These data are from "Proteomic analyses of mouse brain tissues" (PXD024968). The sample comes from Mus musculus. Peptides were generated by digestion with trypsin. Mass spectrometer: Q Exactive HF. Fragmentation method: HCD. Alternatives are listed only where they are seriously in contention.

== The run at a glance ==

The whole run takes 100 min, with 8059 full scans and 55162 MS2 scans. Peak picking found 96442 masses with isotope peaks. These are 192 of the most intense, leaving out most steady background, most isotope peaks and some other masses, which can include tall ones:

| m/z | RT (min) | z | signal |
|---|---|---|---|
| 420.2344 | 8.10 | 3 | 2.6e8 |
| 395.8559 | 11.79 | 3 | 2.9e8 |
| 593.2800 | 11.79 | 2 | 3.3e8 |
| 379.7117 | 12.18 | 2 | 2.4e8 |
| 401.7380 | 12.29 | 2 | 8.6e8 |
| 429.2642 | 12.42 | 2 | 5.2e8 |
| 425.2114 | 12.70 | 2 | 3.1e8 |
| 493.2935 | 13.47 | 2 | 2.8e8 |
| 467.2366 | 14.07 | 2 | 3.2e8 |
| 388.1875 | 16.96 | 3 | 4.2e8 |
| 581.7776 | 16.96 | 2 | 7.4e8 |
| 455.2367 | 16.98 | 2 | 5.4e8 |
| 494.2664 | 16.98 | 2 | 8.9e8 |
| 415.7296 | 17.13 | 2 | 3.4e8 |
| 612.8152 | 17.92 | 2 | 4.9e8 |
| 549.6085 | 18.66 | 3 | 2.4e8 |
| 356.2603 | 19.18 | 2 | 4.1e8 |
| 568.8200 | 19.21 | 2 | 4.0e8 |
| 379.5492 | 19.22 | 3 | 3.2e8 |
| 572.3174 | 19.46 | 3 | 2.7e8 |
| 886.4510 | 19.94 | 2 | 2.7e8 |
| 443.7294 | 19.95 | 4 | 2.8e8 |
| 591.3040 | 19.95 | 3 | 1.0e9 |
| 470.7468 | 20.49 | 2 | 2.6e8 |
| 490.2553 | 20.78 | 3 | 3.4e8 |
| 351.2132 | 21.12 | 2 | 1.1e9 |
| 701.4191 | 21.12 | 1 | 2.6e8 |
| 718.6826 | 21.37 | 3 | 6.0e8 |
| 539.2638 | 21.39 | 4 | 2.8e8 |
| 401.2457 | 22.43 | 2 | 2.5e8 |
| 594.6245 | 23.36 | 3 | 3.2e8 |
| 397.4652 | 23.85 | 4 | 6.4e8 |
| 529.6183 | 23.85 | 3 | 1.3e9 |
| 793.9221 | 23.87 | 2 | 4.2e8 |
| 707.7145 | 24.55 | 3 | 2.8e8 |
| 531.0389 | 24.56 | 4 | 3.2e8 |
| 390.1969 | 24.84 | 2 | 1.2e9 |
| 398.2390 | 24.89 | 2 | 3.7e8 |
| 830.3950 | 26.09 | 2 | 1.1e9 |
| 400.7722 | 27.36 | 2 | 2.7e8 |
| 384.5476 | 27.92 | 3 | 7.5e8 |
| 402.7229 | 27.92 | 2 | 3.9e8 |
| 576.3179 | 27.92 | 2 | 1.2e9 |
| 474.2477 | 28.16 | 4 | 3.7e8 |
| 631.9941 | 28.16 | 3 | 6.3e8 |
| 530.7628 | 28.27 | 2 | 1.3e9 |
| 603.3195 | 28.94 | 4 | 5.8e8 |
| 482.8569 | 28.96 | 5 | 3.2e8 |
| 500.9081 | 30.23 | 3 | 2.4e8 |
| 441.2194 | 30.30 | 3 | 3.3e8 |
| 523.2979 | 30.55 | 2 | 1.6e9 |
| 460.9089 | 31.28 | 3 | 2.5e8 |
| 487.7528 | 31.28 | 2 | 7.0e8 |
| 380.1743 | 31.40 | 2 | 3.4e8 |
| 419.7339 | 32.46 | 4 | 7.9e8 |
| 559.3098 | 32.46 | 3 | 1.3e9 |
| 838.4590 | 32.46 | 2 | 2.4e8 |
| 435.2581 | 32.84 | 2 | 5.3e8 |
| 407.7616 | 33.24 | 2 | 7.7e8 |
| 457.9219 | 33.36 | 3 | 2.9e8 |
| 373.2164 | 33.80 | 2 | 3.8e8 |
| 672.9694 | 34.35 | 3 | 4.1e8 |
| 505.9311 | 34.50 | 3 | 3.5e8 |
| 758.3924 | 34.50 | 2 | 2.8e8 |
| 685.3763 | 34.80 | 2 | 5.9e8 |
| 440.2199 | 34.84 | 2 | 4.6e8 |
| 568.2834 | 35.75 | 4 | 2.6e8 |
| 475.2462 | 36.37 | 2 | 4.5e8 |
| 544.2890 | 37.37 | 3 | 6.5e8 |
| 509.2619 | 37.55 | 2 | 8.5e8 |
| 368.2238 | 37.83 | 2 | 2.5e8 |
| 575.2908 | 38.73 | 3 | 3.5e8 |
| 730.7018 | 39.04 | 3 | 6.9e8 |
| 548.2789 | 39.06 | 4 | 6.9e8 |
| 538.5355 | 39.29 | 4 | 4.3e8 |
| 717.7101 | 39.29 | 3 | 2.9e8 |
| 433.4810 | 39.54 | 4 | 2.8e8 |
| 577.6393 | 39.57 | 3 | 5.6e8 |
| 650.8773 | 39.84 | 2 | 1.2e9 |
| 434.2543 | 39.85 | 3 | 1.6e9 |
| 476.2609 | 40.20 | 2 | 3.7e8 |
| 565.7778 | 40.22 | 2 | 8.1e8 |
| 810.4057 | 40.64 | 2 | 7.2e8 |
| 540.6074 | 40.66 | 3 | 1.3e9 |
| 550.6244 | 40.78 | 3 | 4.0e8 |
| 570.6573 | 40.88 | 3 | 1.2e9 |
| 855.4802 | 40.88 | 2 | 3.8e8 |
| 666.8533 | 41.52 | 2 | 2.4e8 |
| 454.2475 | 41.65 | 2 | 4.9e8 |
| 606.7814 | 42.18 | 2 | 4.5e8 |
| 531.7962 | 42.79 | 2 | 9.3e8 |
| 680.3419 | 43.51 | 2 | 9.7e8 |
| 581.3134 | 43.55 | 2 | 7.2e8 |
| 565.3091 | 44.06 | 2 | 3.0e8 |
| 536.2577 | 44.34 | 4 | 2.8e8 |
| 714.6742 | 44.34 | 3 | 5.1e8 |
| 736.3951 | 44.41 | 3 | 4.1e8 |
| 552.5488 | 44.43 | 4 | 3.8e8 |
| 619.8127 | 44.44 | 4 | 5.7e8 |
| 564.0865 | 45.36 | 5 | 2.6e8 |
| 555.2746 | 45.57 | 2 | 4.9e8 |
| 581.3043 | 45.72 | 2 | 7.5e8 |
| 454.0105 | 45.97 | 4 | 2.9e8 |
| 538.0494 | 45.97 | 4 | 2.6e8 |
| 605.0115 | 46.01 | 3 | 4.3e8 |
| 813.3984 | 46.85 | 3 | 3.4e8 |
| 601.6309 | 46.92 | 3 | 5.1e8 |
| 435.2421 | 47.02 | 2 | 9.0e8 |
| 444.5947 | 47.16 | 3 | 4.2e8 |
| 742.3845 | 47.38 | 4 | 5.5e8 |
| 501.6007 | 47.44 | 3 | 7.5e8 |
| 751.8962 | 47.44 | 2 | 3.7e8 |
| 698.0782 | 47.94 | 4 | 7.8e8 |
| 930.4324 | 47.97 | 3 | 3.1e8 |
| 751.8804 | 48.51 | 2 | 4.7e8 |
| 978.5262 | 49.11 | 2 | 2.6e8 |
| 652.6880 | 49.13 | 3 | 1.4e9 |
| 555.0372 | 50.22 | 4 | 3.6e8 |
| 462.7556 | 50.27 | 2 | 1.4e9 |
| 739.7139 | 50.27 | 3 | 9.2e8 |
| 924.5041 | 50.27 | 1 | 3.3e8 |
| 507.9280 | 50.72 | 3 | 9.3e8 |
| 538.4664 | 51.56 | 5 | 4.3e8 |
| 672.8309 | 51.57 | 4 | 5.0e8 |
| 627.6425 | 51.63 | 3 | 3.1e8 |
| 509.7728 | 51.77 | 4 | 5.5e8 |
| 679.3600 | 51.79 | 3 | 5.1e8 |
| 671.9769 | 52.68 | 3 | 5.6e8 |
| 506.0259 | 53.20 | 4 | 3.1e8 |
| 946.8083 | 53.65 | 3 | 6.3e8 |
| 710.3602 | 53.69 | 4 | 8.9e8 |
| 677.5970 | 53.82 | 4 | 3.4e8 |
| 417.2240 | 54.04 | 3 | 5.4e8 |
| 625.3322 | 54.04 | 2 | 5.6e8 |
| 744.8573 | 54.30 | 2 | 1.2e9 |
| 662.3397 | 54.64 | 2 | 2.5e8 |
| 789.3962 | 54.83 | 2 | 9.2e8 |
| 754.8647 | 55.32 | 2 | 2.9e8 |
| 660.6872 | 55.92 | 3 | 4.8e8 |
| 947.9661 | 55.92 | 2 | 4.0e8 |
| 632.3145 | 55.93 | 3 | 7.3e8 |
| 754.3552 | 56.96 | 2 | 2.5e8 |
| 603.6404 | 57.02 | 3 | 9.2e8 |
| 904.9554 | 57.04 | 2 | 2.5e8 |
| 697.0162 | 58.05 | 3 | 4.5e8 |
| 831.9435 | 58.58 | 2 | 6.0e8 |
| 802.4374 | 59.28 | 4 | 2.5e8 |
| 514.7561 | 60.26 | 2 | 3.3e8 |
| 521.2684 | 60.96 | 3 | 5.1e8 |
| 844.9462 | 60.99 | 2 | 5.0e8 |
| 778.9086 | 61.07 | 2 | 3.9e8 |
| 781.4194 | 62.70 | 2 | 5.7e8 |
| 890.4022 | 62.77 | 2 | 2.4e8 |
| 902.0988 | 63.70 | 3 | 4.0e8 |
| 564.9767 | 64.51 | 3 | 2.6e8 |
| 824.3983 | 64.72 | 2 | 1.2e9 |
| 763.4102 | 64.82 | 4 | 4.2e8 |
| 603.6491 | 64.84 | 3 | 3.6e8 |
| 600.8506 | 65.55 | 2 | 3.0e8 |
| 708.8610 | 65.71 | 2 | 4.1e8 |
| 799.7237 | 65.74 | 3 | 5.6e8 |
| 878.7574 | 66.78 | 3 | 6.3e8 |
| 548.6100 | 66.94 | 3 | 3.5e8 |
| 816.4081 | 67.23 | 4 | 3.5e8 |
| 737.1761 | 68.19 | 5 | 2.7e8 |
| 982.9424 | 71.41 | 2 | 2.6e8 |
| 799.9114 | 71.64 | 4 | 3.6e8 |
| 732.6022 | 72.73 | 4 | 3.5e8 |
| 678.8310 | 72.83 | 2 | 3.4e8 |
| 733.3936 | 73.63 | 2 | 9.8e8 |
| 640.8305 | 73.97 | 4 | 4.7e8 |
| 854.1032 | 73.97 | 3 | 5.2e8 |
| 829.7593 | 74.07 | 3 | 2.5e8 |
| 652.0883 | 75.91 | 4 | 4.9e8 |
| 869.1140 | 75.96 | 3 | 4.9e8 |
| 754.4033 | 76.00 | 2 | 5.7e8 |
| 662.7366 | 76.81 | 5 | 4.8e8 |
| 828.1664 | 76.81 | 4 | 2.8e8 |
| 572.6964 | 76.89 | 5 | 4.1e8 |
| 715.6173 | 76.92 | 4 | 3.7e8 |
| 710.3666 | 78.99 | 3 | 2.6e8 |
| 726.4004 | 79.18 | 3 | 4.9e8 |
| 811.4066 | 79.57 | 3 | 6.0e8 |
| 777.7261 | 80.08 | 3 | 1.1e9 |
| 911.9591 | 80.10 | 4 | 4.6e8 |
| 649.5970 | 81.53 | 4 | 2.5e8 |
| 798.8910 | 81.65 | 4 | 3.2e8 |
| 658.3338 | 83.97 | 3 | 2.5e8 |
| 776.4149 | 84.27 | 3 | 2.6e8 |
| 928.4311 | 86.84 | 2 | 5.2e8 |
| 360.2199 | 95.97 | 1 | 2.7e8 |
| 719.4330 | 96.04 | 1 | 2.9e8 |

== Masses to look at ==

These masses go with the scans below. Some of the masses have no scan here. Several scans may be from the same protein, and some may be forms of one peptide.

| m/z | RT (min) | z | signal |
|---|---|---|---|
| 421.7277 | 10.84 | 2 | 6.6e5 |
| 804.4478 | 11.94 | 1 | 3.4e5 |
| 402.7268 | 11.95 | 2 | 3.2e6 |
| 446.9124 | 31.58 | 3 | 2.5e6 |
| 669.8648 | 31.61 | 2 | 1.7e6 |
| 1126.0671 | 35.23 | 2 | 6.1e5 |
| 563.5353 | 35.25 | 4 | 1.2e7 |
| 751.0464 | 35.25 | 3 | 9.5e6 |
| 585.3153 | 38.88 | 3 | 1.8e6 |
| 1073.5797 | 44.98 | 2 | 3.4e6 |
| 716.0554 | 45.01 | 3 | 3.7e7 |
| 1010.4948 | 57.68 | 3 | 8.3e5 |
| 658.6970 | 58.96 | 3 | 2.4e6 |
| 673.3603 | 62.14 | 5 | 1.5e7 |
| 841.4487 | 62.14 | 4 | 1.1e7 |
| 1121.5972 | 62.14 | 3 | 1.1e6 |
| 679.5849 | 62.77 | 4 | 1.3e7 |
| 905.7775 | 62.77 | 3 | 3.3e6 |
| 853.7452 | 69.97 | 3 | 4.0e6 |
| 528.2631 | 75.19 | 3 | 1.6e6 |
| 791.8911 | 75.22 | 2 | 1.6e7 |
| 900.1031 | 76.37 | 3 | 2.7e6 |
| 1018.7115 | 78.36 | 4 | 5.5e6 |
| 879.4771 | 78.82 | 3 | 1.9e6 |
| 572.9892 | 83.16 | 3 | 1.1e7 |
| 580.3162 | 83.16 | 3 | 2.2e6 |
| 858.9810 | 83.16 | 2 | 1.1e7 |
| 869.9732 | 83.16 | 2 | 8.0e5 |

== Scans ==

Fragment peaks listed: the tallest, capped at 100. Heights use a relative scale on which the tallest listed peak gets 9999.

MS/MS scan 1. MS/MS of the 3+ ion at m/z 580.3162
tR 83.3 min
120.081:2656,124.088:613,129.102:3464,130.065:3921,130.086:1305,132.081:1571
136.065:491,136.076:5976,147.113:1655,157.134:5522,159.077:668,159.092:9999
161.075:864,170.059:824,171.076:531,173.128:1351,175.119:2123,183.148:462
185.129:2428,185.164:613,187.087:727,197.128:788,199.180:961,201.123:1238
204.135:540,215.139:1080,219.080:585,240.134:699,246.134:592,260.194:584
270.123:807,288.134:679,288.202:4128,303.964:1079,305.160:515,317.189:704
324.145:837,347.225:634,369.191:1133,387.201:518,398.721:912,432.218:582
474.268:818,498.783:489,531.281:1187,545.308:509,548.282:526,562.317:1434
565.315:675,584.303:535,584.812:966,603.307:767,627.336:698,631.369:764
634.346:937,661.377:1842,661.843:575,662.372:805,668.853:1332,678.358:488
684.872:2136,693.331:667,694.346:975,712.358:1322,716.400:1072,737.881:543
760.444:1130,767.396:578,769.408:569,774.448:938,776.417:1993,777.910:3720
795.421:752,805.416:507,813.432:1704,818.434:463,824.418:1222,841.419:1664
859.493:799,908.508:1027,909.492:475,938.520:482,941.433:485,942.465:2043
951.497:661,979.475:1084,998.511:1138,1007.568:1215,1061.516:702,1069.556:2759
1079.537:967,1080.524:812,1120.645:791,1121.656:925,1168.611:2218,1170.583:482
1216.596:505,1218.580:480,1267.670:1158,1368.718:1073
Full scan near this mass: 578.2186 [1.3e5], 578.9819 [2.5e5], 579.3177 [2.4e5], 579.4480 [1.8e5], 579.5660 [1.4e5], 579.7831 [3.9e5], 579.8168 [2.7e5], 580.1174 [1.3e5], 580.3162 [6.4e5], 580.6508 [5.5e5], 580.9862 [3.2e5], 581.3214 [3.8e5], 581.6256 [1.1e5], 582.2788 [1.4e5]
Interpretation: LAWTVVASEVVTNSLK plus a sodium ion in place of a proton (+21.982 Da), site not determined [90%]
What each peak is: 147.11 y1 | 260.19 y2 | 347.23 y3 | 562.32 y5 | 661.38 y6 | 760.44 y7 | 998.51 y9 | 1069.56 y10 | 1168.61 y11 | 584.81 y11++ | 1267.67 y12 | 634.35 y12++ | 1368.72 y13 | 684.87 y13++ | 777.91 y14++ | 813.43 y15++ | 185.13 b2 | 979.48 b9 | 129.10 y1-H2O | 130.09 y1-NH3 | 769.41 y14-NH3++ | 157.13 a2 | 369.19 internal WTV-H2O | 387.20 internal WTV | 159.09 immonium W

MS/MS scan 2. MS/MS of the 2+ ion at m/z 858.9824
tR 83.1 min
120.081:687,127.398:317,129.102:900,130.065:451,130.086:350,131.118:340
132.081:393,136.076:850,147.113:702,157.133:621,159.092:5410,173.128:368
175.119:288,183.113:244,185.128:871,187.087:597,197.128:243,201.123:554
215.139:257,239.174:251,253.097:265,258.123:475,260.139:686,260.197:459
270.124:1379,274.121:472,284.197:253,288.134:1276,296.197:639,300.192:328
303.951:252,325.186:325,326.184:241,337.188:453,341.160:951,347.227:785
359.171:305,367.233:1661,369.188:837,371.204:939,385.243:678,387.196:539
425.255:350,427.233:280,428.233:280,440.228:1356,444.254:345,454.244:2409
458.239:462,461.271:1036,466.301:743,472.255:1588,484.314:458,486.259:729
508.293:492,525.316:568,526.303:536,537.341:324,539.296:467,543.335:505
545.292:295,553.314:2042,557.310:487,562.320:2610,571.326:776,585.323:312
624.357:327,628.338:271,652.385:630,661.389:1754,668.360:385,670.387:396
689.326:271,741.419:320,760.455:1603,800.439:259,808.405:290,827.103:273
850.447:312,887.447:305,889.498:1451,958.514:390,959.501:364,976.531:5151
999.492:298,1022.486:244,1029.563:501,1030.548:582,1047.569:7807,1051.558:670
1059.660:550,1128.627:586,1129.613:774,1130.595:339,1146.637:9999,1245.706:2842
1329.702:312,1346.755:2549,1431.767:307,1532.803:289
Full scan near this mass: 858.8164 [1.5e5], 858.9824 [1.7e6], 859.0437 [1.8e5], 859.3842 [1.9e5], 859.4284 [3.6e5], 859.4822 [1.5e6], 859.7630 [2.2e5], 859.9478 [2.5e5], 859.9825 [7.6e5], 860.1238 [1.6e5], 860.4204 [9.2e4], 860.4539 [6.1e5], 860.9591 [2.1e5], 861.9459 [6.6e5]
Against scan 1, the neutral mass is about 21.98 Da lighter. The peaks in common include scan 1's b2, y1, y2, y3, y5, y6 and y7. Shifted by that mass: scan 1's y9 to 976.53, y10 to 1047.57, y11 to 1146.64, y12 to 1245.71, y13 to 1346.76.
Interpretation: LAWTVVASEVVTNSLK [99%]
What each peak is: 147.11 y1 | 260.20 y2 | 347.23 y3 | 461.27 y4 | 562.32 y5 | 661.39 y6 | 760.46 y7 | 889.50 y8 | 976.53 y9 | 1047.57 y10 | 1146.64 y11 | 1245.71 y12 | 1346.76 y13 | 185.13 b2 | 371.20 b3 | 472.26 b4 | 571.33 b5 | 670.39 b6 | 129.10 y1-H2O | 130.09 y1-NH3 | 545.29 y5-NH3 | 958.51 y9-H2O | 959.50 y9-NH3 | 1029.56 y10-H2O | 1030.55 y10-NH3 | 1128.63 y11-H2O | 1129.61 y11-NH3 | 454.24 b4-H2O | 553.31 b5-H2O | 652.39 b6-H2O | 157.13 a2 | 173.13 internal TV-CO | 183.11 internal TV-H2O | 201.12 internal TV | 258.12 internal AW | 260.14 internal WT-CO | 270.12 internal WT-H2O | 288.13 internal WT | 300.19 internal TVV | 341.16 internal AWT-H2O | 359.17 internal AWT | 458.24 internal AWTV | 159.09 immonium W

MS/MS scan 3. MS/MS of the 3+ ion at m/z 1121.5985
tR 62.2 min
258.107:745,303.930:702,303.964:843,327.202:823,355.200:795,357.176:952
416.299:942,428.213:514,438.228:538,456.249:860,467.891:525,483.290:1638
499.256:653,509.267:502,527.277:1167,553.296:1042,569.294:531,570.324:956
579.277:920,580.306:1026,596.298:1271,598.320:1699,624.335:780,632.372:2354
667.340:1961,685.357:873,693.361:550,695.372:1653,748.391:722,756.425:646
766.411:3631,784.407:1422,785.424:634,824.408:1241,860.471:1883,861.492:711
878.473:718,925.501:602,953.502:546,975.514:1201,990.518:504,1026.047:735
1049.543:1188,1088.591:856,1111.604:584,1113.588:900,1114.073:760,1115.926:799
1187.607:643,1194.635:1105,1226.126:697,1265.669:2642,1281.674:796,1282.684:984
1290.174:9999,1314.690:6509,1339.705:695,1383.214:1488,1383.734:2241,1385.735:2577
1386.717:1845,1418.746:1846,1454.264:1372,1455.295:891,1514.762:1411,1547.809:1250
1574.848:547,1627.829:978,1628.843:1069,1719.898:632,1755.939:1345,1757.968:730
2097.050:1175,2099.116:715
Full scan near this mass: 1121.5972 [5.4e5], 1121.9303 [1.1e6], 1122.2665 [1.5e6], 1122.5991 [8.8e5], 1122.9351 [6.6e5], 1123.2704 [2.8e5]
Interpretation: VGLGEAASVPGTVKPEDKLEAPELDLDSELRK [99%]
What each peak is: 416.30 y3 | 632.37 y5 | 860.47 y7 | 975.51 y8 | 1088.59 y9 | 1314.69 y11 | 1385.74 y12 | 693.36 y12++ | 1514.76 y13 | 1627.83 y14 | 1755.94 y15 | 878.47 y15++ | 2097.05 y18 | 1290.17 y23++ | 1339.71 y24++ | 1383.21 y25++ | 1418.75 y26++ | 1454.26 y27++ | 327.20 b4 | 456.25 b5 | 527.28 b6 | 598.32 b7 | 685.36 b8 | 784.41 b9 | 1194.64 b24++ | 1281.67 y23-NH3++ | 438.23 b5-H2O | 509.27 b6-H2O | 580.31 b7-H2O | 667.34 b8-H2O | 766.41 b9-H2O | 570.32 a7 | 756.43 a9 | 1115.93 p-NH3+++ | 258.11 internal GEA | 357.18 internal GLGE | 483.29 internal PGTVK | 1628.84 y14 isotope

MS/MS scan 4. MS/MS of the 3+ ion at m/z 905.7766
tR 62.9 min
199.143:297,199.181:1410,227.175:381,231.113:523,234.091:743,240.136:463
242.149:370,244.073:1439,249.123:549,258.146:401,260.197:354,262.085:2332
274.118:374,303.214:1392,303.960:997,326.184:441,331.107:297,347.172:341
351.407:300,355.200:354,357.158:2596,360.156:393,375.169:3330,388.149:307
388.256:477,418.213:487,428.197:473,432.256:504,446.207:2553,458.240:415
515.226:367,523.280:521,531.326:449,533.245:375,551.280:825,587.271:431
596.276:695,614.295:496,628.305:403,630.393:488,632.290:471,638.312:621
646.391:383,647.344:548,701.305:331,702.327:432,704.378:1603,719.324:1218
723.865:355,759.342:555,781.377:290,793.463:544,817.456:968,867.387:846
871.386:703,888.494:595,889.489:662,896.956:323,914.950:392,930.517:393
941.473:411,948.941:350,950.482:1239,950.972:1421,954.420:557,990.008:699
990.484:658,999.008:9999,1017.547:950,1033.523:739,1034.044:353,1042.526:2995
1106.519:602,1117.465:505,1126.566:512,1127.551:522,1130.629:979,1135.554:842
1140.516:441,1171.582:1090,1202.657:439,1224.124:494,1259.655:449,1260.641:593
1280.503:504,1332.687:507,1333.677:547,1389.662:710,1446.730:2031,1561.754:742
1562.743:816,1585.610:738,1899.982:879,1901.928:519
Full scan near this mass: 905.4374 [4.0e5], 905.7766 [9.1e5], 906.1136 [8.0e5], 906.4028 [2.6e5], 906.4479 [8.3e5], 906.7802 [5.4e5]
Interpretation: C[Carbamidomethyl]TLAWSPPLQDGGSDISHYVVEKR [99%]
What each peak is: 303.21 y2 | 432.26 y3 | 531.33 y4 | 630.39 y5 | 793.46 y6 | 930.52 y7 | 1017.55 y8 | 1130.63 y9 | 1332.69 y11 | 1446.73 y13 | 723.87 y13++ | 1561.75 y14 | 781.38 y14++ | 1899.98 y17 | 950.48 y17++ | 999.01 y18++ | 1042.53 y19++ | 1135.55 y20++ | 262.09 b2 | 375.17 b3 | 446.21 b4 | 632.29 b5 | 719.32 b6 | 941.47 y17-H2O++ | 990.01 y18-H2O++ | 990.48 y18-NH3++ | 1033.52 y19-H2O++ | 1126.57 y20-H2O++ | 244.07 b2-H2O | 357.16 b3-H2O | 428.20 b4-H2O | 701.31 b6-H2O | 234.09 a2 | 347.17 a3 | 418.21 a4 | 199.14 internal VV | 240.14 internal EK-H2O | 242.15 internal LQ | 258.15 internal EK | 274.12 internal WS | 458.24 internal LAWS | 551.28 internal PPLQD

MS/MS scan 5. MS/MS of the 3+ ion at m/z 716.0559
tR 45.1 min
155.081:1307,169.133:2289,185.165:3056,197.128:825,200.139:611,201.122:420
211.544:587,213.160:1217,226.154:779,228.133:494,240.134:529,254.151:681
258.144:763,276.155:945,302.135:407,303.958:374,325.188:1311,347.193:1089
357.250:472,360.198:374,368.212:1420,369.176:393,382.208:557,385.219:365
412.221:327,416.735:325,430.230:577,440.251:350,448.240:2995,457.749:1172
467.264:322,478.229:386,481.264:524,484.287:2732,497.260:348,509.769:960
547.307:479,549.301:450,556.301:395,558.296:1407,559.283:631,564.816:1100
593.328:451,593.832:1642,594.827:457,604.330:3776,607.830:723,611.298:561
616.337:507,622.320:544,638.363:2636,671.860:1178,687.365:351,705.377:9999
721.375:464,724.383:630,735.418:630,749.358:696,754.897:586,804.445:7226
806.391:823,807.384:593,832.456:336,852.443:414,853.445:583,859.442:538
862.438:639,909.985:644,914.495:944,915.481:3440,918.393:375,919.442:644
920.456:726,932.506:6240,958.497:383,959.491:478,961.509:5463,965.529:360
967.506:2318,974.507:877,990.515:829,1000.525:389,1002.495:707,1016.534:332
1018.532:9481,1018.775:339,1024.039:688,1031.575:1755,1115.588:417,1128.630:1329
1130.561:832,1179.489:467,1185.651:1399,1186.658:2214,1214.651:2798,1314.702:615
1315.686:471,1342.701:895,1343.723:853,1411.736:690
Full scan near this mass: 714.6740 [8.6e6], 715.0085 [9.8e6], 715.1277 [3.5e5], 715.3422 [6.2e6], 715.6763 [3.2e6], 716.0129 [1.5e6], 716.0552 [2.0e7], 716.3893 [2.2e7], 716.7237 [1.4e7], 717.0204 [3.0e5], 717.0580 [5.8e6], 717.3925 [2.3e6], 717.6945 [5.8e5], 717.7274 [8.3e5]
Interpretation: VLDRPGPPEGPVQVTGVTAEK [99%]
What each peak is: 276.16 y2 | 347.19 y3 | 448.24 y4 | 547.31 y5 | 604.33 y6 | 705.38 y7 | 804.45 y8 | 932.51 y9 | 1031.58 y10 | 1128.63 y11 | 564.82 y11++ | 1185.65 y12 | 593.33 y12++ | 1314.70 y13 | 1411.74 y14 | 754.90 y15++ | 909.99 y18++ | 967.51 y19++ | 1024.04 y20++ | 213.16 b2 | 484.29 b4 | 638.36 b6 | 735.42 b7 | 368.21 b7++ | 832.46 b8 | 416.74 b8++ | 961.51 b9 | 481.26 b9++ | 1018.53 b10 | 509.77 b10++ | 1115.59 b11 | 558.30 b11++ | 1214.65 b12 | 607.83 b12++ | 1342.70 b13 | 671.86 b13++ | 1000.53 b20++ | 258.14 y2-H2O | 430.23 y4-H2O | 687.37 y7-H2O | 914.50 y9-H2O | 915.48 y9-NH3 | 457.75 y9-H2O++ | 556.30 y11-NH3++ | 958.50 y19-H2O++ | 467.26 b4-NH3 | 185.17 a2 | 1186.66 a12 | 155.08 internal PG | 169.13 internal PV-CO | 197.13 internal PV | 200.14 internal VQ-CO | 201.12 internal VT | 228.13 internal VQ | 254.15 internal GPV | 302.14 internal TAE | 325.19 internal PVQ | 382.21 internal GPVQ | 385.22 internal LDR | 478.23 internal PGPPE
Looks chimeric with: KMEGDLNEMEIQLNHANR, charge 3, m/z 714.67; its peaks: 360.20 y3 | 497.26 y4 | 611.30 y5 | 724.38 y6 | 852.44 y7 | 965.53 y8

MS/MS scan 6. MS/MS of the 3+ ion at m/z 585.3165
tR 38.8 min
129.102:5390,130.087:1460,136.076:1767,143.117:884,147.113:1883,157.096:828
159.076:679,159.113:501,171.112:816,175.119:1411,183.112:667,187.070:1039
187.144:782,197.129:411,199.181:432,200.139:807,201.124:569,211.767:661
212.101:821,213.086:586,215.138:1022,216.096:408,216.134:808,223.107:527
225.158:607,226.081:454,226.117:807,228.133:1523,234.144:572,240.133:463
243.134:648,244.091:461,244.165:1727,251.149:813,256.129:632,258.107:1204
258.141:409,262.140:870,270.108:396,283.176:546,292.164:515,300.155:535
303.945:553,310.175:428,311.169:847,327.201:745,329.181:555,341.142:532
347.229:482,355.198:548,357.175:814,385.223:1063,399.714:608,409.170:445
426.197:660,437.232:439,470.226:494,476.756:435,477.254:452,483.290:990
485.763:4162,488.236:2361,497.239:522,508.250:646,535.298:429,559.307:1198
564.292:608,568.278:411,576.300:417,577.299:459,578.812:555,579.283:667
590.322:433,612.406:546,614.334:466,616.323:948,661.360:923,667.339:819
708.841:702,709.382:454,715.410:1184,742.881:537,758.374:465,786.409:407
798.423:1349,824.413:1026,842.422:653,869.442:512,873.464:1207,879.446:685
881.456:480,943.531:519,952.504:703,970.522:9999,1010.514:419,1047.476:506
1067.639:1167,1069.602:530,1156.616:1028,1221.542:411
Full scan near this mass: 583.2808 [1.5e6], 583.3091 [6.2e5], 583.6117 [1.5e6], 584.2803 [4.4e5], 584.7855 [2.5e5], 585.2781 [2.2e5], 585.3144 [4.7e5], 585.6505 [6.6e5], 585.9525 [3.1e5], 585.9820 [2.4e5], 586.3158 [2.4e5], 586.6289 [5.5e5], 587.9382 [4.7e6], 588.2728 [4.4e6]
Compared with scan 3, the neutral mass is about 1608.85 Da lighter. The peaks in common include that scan's b4. Moved by the same mass, divided by the ion's charge: scan 3's y23++ to 485.76 (y9++ here), y26++ to 614.33 (y12++ here).
Interpretation: VGLGEAASVPGTVKPEDK [99%]
What each peak is: 147.11 y1 | 262.14 y2 | 488.24 y4 | 616.32 y5 | 873.46 y8 | 437.23 y8++ | 970.52 y9 | 485.76 y9++ | 1069.60 y10 | 535.30 y10++ | 1156.62 y11 | 578.81 y11++ | 614.33 y12++ | 742.88 y15++ | 157.10 b2 | 327.20 b4 | 881.46 b10 | 130.09 y1-NH3 | 470.23 y4-H2O | 300.16 y5-NH3++ | 798.42 y7-H2O | 399.71 y7-H2O++ | 952.50 y9-H2O | 476.76 y9-H2O++ | 477.25 y9-NH3++ | 667.34 b8-H2O | 129.10 a2 | 143.12 internal GL-CO | 159.08 internal AS | 171.11 internal GL | 183.11 internal TV-H2O | 187.07 internal GE | 197.13 internal VP | 201.12 internal TV | 228.13 internal GLG | 256.13 internal PGT | 258.11 internal GEA | 329.18 internal AASV | 355.20 internal KPE | 357.18 internal GLGE | 483.29 internal PGTVK

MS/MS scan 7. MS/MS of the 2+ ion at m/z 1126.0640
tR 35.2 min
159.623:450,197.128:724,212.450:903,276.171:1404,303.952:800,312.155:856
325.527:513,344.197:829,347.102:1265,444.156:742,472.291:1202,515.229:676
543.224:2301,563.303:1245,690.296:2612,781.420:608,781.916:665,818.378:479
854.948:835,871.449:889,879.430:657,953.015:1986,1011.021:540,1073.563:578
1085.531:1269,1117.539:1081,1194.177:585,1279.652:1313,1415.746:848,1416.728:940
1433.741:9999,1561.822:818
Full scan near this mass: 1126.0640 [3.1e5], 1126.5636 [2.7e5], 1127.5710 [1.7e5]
Interpretation: AC[Carbamidomethyl]DPVFKPGPPTNAHVVDTTK [90%]
What each peak is: 563.30 y5 | 1279.65 y12 | 1433.74 y14 | 1561.82 y15 | 781.42 y15++ | 854.95 y16++ | 953.02 y18++ | 347.10 b3 | 444.16 b4 | 543.22 b5 | 690.30 b6 | 818.38 b7 | 1415.75 y14-H2O | 1416.73 y14-NH3 | 515.23 a5 | 1117.54 p-NH3++ | 197.13 internal PV | 276.17 internal FK | 312.16 internal DPV | 344.20 internal PVF | 472.29 internal PVFK | 781.92 y15++ isotope

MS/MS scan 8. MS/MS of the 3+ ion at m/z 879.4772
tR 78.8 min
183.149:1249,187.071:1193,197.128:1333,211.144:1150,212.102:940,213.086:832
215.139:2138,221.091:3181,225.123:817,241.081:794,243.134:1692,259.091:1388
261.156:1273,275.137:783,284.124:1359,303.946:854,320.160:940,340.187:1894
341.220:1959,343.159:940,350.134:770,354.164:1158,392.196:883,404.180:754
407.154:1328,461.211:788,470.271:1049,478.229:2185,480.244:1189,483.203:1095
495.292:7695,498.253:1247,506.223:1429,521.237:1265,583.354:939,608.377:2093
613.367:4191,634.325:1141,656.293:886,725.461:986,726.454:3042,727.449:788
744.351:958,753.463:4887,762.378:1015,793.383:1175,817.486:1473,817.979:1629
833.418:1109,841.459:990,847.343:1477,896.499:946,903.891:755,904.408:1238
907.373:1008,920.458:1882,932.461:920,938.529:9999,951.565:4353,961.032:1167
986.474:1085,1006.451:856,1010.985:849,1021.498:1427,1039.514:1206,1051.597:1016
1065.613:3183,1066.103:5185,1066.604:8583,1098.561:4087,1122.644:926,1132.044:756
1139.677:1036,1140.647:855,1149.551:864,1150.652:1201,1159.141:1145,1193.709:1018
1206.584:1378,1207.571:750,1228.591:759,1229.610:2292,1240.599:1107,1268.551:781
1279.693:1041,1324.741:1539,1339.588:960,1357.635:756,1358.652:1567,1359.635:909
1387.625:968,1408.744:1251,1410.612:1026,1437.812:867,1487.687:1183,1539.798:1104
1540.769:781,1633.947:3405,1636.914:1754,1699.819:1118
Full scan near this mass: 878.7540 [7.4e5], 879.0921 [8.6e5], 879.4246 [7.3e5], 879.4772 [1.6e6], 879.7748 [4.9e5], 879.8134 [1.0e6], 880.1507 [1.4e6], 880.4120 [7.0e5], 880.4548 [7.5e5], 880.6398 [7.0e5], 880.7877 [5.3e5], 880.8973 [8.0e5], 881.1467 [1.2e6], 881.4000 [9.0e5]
Interpretation: YGVGEPLESAPVLMKNPFVLPGPPK [99%]
What each peak is: 341.22 y3 | 495.29 y5 | 608.38 y6 | 951.57 y9 | 1065.61 y10 | 1193.71 y11 | 1324.74 y12 | 1437.81 y13 | 1633.95 y15 | 817.49 y15++ | 961.03 y18++ | 1066.10 y20++ | 1159.14 y22++ | 221.09 b2 | 320.16 b3 | 506.22 b5 | 478.23 a5 | 284.12 internal GEP | 340.19 internal EPL | 343.16 internal GVGE | 498.25 internal PLESA | 1066.60 y20++ isotope
Looks chimeric with: ELEEISERLEEAGGATSAQIEMNK, charge 3, m/z 878.75; its peaks: 243.13 b2 | 261.16 y2 | 392.20 y3 | 521.24 y4 | 634.33 y5 | 762.38 y6 | 833.42 y7 | 986.47 b8 | 1021.50 y9 | 1149.55 y11 | 1206.58 y12

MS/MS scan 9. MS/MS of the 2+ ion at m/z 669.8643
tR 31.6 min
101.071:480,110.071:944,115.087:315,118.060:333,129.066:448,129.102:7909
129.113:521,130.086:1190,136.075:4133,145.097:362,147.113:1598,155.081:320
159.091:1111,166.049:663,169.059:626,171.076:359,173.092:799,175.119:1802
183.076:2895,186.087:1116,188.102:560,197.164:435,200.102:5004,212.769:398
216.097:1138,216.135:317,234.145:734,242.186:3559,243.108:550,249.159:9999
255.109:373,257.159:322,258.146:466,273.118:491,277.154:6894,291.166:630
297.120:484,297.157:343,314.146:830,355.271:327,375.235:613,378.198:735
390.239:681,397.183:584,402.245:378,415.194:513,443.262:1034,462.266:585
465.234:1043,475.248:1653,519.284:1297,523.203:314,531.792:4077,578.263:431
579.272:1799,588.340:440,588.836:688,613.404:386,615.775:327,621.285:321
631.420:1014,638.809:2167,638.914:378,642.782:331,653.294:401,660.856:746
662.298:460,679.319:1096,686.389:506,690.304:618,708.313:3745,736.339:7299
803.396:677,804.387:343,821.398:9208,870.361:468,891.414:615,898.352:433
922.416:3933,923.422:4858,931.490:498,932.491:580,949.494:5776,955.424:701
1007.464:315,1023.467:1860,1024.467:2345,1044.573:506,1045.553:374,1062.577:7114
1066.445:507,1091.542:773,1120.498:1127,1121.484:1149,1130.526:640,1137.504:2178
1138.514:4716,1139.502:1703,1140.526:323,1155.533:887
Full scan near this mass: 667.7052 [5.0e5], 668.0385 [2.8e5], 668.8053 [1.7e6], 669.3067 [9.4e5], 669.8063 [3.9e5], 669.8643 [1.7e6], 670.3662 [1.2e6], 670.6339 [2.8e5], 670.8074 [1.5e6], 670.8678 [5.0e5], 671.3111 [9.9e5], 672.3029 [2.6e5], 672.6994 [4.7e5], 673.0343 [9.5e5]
Interpretation: YILKLENSSGSK [99%]
What each peak is: 147.11 y1 | 234.15 y2 | 291.17 y3 | 378.20 y4 | 465.23 y5 | 579.27 y6 | 708.31 y7 | 821.40 y8 | 949.49 y9 | 475.25 y9++ | 1062.58 y10 | 531.79 y10++ | 588.34 y11++ | 277.15 b2 | 390.24 b3 | 631.42 b5 | 129.10 y1-H2O | 130.09 y1-NH3 | 216.14 y2-H2O | 690.30 y7-H2O | 803.40 y8-H2O | 931.49 y9-H2O | 1044.57 y10-H2O | 1045.55 y10-NH3 | 613.40 b5-H2O | 249.16 a2 | 660.86 p-H2O++ | 242.19 internal LK | 355.27 internal ILK | 136.08 immonium Y | 932.49 y9-H2O isotope
Looks chimeric with: AQNTWGC[Carbamidomethyl]GSSLR, charge 2, m/z 668.81; its peaks: 175.12 y1 | 200.10 b2 | 314.15 b3 | 375.24 y3 | 415.19 b4 | 462.27 y4 | 519.28 y5 | 679.32 y6 | 736.34 y7 | 922.42 y8 | 1023.47 y9 | 1137.50 y10

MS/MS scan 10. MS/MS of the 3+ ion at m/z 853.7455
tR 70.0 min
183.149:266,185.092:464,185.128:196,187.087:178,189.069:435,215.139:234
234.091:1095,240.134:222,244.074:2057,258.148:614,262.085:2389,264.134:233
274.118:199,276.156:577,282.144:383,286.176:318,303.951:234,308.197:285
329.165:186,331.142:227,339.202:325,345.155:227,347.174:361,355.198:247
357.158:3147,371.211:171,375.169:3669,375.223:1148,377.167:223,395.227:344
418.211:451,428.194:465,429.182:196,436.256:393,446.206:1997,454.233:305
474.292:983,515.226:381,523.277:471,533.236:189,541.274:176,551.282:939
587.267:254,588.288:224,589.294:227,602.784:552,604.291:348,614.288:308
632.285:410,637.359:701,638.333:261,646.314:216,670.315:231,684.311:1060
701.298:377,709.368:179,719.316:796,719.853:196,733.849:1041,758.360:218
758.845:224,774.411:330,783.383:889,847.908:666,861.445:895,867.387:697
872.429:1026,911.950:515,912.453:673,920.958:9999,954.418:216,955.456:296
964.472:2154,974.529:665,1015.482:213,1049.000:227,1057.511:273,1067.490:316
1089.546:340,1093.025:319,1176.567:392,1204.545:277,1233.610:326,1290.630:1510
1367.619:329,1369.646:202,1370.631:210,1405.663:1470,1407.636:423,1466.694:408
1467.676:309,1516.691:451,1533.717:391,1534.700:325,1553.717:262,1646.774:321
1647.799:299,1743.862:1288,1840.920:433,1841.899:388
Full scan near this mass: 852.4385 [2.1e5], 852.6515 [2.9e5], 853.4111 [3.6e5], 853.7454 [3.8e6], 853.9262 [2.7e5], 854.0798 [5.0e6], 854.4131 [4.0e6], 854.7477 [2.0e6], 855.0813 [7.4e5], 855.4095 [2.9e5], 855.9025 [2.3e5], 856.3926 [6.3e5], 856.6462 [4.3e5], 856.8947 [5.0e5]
Against scan 4, the neutral mass is about 156.09 Da lighter. The peaks in common include scan 4's b2, b3, b4, b5 and b6. Moved by the same mass: scan 4's y3 to 276.16 (y2 here), y4 to 375.22 (y3 here), y5 to 474.29 (y4 here), y6 to 637.36 (y5 here), y7 to 774.41 (y6 here).
Interpretation: C[Carbamidomethyl]TLAWSPPLQDGGSDISHYVVEK [99%]
What each peak is: 276.16 y2 | 375.22 y3 | 474.29 y4 | 637.36 y5 | 774.41 y6 | 861.45 y7 | 974.53 y8 | 1089.55 y9 | 1233.61 y11 | 1290.63 y12 | 1405.66 y13 | 1533.72 y14 | 1743.86 y16 | 872.43 y16++ | 1840.92 y17 | 920.96 y17++ | 964.47 y18++ | 1057.51 y19++ | 262.09 b2 | 375.17 b3 | 446.21 b4 | 632.29 b5 | 719.32 b6 | 258.15 y2-H2O | 1516.69 y14-NH3 | 758.36 y14-H2O++ | 758.85 y14-NH3++ | 911.95 y17-H2O++ | 1049.00 y19-NH3++ | 244.07 b2-H2O | 357.16 b3-H2O | 428.19 b4-H2O | 234.09 a2 | 347.17 a3 | 418.21 a4 | 604.29 a5 | 185.09 internal SP | 185.13 internal LA | 215.14 internal TL | 264.13 internal SPP-H2O | 274.12 internal WS | 282.14 internal SPP | 286.18 internal TLA | 308.20 internal PPL | 339.20 internal PLQ | 345.16 internal AWS | 395.23 internal SPPL | 436.26 internal PPLQ | 551.28 internal PPLQD | 912.45 y17-H2O++ isotope

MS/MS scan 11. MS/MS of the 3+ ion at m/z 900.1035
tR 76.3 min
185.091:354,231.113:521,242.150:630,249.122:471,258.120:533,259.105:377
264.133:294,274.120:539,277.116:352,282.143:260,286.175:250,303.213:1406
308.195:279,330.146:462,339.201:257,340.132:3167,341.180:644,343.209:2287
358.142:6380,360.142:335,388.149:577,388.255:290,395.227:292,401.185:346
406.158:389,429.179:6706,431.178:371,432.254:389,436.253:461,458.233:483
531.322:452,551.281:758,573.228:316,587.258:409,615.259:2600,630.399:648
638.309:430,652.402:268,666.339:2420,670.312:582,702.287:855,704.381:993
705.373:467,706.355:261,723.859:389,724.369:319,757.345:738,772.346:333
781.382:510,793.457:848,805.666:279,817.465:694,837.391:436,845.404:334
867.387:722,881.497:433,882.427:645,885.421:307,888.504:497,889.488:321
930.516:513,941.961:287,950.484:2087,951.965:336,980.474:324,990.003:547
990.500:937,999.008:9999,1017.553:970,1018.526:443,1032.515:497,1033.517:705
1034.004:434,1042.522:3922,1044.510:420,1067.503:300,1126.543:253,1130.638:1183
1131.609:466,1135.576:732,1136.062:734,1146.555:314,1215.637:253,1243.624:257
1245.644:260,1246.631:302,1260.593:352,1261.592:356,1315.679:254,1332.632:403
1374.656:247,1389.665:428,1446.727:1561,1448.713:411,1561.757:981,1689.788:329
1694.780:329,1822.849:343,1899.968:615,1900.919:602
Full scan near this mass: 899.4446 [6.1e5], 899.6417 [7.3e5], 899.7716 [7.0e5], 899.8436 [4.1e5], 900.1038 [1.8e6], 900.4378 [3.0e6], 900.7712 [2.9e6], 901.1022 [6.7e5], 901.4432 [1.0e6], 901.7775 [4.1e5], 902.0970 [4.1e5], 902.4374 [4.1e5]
Against scan 4, this peptide measures about 17.02 Da lighter. The peaks in common include that scan's y13++, y14, y14++, y17, y17++, y18++, y19++ and y20++. Moved by the same mass: that scan's b3 to 358.14, b4 to 429.18, b5 to 615.26.
Interpretation: C[Pyro-carbamidomethyl]TLAWSPPLQDGGSDISHYVVEKR [70%]; else anything else [30%]
What each peak is: 303.21 y2 | 432.25 y3 | 531.32 y4 | 630.40 y5 | 793.46 y6 | 930.52 y7 | 1017.55 y8 | 1130.64 y9 | 1245.64 y10 | 1446.73 y13 | 723.86 y13++ | 1561.76 y14 | 781.38 y14++ | 1689.79 y15 | 845.40 y15++ | 1899.97 y17 | 950.48 y17++ | 999.01 y18++ | 1042.52 y19++ | 1135.58 y20++ | 358.14 b3 | 429.18 b4 | 615.26 b5 | 702.29 b6 | 1315.68 y11-NH3 | 941.96 y17-NH3++ | 990.00 y18-H2O++ | 990.50 y18-NH3++ | 1033.52 y19-H2O++ | 1034.00 y19-NH3++ | 1126.54 y20-H2O++ | 340.13 b3-H2O | 330.15 a3 | 401.19 a4 | 185.09 internal SP | 242.15 internal LQ | 264.13 internal SPP-H2O | 274.12 internal WS | 282.14 internal SPP | 286.18 internal TLA | 308.20 internal PPL | 339.20 internal PLQ | 395.23 internal SPPL | 436.25 internal PPLQ | 551.28 internal PPLQD

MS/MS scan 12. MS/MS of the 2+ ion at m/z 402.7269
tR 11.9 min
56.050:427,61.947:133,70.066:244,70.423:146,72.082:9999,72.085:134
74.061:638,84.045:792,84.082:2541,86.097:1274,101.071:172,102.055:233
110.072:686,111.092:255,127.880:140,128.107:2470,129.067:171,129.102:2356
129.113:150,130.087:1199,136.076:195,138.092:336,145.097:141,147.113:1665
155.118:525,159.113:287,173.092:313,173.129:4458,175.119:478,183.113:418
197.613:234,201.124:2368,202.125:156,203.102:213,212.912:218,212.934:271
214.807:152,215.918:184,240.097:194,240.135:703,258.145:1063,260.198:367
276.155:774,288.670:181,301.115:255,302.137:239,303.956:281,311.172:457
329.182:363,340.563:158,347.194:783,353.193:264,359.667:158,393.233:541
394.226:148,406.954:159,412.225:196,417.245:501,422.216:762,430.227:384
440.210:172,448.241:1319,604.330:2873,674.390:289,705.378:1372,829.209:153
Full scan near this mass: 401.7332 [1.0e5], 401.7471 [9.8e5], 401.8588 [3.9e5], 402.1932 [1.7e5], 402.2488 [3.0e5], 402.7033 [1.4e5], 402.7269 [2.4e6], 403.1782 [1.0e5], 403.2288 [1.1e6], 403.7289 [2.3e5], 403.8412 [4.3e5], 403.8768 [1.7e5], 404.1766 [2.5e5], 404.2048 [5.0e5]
Compared with scan 5, this peptide measures about 1341.71 Da lighter. Shared peaks include scan 5's y2, y3, y4, y6 and y7. Moved by the same mass, divided by the ion's charge: scan 5's y20++ to 353.19 (y7++ here).
Interpretation: VTGVTAEK [99%]
What each peak is: 147.11 y1 | 276.16 y2 | 347.19 y3 | 448.24 y4 | 604.33 y6 | 705.38 y7 | 353.19 y7++ | 201.12 b2 | 258.15 b3 | 129.10 y1-H2O | 130.09 y1-NH3 | 329.18 y3-H2O | 430.23 y4-H2O | 183.11 b2-H2O | 240.14 b3-H2O | 173.13 a2 | 145.10 internal TA-CO | 173.09 internal TA | 302.14 internal TAE | 72.08 immonium V | 74.06 immonium T | 84.05 immonium E-H2O | 84.08 immonium K-NH3 | 102.06 immonium E | 202.13 b2 isotope

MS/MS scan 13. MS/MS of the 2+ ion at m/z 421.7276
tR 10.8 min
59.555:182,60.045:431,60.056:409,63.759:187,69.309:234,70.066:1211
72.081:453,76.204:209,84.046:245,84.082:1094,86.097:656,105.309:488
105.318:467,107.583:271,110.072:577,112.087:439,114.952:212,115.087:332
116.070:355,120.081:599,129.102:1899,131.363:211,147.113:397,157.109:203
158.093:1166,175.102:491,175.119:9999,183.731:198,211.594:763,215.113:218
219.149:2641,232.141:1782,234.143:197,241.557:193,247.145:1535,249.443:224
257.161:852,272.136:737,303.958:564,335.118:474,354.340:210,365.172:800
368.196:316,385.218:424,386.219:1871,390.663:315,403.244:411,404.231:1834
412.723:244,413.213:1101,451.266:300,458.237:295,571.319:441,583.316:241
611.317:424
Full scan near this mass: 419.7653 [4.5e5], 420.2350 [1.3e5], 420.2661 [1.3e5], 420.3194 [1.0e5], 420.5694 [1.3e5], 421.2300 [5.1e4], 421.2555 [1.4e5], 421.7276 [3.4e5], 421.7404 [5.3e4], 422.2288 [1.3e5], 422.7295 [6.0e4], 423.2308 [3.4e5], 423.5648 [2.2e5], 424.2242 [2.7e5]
Interpretation: RDLPEGR [95%]
What each peak is: 175.12 y1 | 232.14 y2 | 458.24 y4 | 571.32 y5 | 272.14 b2 | 385.22 b3 | 611.32 b5 | 157.11 y1-H2O | 158.09 y1-NH3 | 215.11 y2-NH3 | 368.20 b3-NH3 | 412.72 p-H2O++ | 413.21 p-NH3++ | 70.07 immonium P | 84.05 immonium E-H2O | 86.10 immonium L/I | 112.09 immonium R-NH3

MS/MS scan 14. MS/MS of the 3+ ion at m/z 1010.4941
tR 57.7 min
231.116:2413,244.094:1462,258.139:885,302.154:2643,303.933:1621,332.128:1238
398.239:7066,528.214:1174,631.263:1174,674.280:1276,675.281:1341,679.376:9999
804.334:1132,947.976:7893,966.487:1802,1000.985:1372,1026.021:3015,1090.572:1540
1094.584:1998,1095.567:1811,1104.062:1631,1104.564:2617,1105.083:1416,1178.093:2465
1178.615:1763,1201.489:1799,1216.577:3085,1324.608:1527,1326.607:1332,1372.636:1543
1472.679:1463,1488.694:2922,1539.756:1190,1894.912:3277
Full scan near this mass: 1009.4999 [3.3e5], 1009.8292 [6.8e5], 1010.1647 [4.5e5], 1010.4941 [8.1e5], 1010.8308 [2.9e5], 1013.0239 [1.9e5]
Interpretation: VMAENEFGVGVPTETSDAVKASEPPSPPGK as its M+2 isotope [90%]
What each peak is: 398.24 y4 | 679.38 y7 | 966.49 y10 | 1094.58 y11 | 947.98 y19++ | 1026.02 y21++ | 1104.06 y23++ | 231.12 b2 | 302.15 b3 | 674.28 b6 | 528.21 b5-NH3 | 244.09 internal EN | 332.13 internal MAE | 675.28 b6 isotope | 1104.56 y23++ isotope

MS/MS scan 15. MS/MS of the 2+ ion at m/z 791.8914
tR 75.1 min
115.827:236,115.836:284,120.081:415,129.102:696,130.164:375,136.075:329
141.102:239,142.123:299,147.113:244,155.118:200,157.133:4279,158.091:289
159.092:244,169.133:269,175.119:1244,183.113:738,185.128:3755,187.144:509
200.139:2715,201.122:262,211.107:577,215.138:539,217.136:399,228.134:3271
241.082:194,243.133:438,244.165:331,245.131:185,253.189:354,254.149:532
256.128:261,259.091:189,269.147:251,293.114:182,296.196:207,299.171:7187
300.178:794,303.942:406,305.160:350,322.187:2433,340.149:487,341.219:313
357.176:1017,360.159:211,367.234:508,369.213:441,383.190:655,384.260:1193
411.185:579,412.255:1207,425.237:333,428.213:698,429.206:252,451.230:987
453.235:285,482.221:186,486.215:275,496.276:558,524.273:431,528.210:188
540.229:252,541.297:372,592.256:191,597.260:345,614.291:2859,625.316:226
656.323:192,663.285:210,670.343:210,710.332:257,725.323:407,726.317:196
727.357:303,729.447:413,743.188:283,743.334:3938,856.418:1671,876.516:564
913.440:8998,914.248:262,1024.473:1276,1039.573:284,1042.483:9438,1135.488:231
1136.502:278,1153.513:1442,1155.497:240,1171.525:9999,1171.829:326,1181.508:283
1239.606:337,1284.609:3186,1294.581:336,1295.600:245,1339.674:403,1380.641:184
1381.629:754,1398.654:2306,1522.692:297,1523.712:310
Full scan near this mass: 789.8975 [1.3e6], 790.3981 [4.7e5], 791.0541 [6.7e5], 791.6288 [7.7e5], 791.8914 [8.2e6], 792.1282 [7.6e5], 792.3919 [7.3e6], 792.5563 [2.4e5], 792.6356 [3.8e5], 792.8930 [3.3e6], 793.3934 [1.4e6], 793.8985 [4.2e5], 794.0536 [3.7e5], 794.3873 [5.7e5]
Interpretation: ALNLEEGIEYEFR [99%]
What each peak is: 175.12 y1 | 322.19 y2 | 451.23 y3 | 614.29 y4 | 743.33 y5 | 856.42 y6 | 913.44 y7 | 1042.48 y8 | 1171.53 y9 | 1284.61 y10 | 1398.65 y11 | 185.13 b2 | 299.17 b3 | 412.26 b4 | 541.30 b5 | 670.34 b6 | 727.36 b7 | 158.09 y1-NH3 | 305.16 y2-NH3 | 597.26 y4-NH3 | 725.32 y5-H2O | 1024.47 y8-H2O | 1153.51 y9-H2O | 1380.64 y11-H2O | 1381.63 y11-NH3 | 524.27 b5-NH3 | 710.33 b7-NH3 | 157.13 a2 | 384.26 a4 | 200.14 internal LN-CO | 215.14 internal LE-CO | 228.13 internal LN | 241.08 internal EE-H2O | 243.13 internal LE | 259.09 internal EE | 293.11 internal EY | 341.22 internal LNL | 357.18 internal NLE | 120.08 immonium F | 136.08 immonium Y

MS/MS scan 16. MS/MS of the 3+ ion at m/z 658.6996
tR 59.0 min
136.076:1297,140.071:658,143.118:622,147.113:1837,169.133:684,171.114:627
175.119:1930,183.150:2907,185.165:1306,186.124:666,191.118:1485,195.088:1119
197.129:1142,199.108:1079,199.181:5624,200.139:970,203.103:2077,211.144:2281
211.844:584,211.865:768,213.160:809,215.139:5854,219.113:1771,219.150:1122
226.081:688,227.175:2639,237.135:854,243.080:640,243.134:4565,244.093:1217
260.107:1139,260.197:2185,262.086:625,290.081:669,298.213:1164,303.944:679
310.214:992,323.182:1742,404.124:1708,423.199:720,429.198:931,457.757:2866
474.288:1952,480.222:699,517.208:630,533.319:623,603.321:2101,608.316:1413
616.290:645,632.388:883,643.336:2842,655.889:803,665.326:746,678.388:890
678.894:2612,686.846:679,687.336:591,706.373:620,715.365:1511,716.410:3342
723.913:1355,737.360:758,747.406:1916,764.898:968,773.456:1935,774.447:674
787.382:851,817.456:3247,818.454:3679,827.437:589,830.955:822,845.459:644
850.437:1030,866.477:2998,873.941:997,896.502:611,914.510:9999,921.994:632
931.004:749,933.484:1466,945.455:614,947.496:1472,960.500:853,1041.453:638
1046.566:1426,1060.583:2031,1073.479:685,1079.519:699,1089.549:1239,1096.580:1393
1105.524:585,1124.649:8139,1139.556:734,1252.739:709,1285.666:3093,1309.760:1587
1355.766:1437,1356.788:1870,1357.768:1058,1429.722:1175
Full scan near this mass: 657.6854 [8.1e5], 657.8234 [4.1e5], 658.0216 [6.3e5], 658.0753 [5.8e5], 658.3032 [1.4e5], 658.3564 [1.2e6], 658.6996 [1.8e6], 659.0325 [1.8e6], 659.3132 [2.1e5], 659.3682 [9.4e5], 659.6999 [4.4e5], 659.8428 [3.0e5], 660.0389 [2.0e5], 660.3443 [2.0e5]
Interpretation: LEADVHGKPLPTIEWLR [99%]
What each peak is: 175.12 y1 | 474.29 y3 | 603.32 y4 | 716.41 y5 | 817.46 y6 | 914.51 y7 | 457.76 y7++ | 1124.65 y9 | 1252.74 y10 | 1309.76 y11 | 723.91 y12++ | 773.46 y13++ | 830.96 y14++ | 866.48 y15++ | 931.00 y16++ | 243.13 b2 | 429.20 b4 | 665.33 b6 | 850.44 b8 | 947.50 b9 | 1060.58 b10 | 896.50 y7-H2O | 921.99 y16-H2O++ | 215.14 a2 | 323.18 internal HGK | 423.20 internal ADVH

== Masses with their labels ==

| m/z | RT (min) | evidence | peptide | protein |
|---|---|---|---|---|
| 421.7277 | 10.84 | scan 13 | RDLPEGR | Ttn |
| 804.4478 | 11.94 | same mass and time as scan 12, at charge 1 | VTGVTAEK | Ttn |
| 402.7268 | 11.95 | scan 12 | VTGVTAEK | Ttn |
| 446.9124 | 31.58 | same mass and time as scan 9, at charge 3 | YILKLENSSGSK | Ttn |
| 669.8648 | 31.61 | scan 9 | YILKLENSSGSK | Ttn |
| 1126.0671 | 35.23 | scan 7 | AC[Carbamidomethyl]DPVFKPGPPTNAHVVDTTK | Ttn |
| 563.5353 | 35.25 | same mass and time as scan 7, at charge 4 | AC[Carbamidomethyl]DPVFKPGPPTNAHVVDTTK | Ttn |
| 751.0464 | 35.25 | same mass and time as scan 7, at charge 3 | AC[Carbamidomethyl]DPVFKPGPPTNAHVVDTTK | Ttn |
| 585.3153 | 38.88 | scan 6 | VGLGEAASVPGTVKPEDK | Ttn |
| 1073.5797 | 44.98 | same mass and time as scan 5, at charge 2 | VLDRPGPPEGPVQVTGVTAEK | Ttn |
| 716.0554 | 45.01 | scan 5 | VLDRPGPPEGPVQVTGVTAEK | Ttn |
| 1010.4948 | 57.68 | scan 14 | VMAENEFGVGVPTETSDAVKASEPPSPPGK as its M+2 isotope | Ttn |
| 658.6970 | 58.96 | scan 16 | LEADVHGKPLPTIEWLR | Ttn |
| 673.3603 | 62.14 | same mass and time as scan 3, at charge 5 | VGLGEAASVPGTVKPEDKLEAPELDLDSELRK | Ttn |
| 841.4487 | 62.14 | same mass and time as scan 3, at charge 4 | VGLGEAASVPGTVKPEDKLEAPELDLDSELRK | Ttn |
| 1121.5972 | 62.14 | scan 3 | VGLGEAASVPGTVKPEDKLEAPELDLDSELRK | Ttn |
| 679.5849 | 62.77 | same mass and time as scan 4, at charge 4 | C[Carbamidomethyl]TLAWSPPLQDGGSDISHYVVEKR | Ttn |
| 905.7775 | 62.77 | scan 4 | C[Carbamidomethyl]TLAWSPPLQDGGSDISHYVVEKR | Ttn |
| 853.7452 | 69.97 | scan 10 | C[Carbamidomethyl]TLAWSPPLQDGGSDISHYVVEK | Ttn |
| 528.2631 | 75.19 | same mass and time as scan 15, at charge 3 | ALNLEEGIEYEFR | Ttn |
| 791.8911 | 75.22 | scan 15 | ALNLEEGIEYEFR | Ttn |
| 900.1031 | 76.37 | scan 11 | C[Pyro-carbamidomethyl]TLAWSPPLQDGGSDISHYVVEKR (uncertain) | Ttn, if the peptide is right |
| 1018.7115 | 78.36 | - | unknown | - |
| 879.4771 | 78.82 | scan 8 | YGVGEPLESAPVLMKNPFVLPGPPK | Ttn |
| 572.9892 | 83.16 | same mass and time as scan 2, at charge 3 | LAWTVVASEVVTNSLK | Ttn |
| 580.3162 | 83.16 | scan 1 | LAWTVVASEVVTNSLK with a sodium ion in place of a proton (+21.982 Da); the site is not settled | Ttn |
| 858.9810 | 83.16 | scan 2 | LAWTVVASEVVTNSLK | Ttn |
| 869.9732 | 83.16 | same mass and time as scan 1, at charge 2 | LAWTVVASEVVTNSLK plus a sodium ion in place of a proton (+21.982 Da), site not determined | Ttn |

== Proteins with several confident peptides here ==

- Scans 1, 2, 3, 4, 5, 6, 7, 8, 9, 10, 12, 13, 14, 15 and 16: 14 peptides of Titin (Ttn, A2ASS6). These scans cover residues 25273-25285, 25349-25355, 25434-25450, 25504-25548, 25553-25568, 25588-25612, 25702-25722, 25790-25821, 25882-25893 and 25978-26007 of its 35213 residues. Scan 11 may belong here too.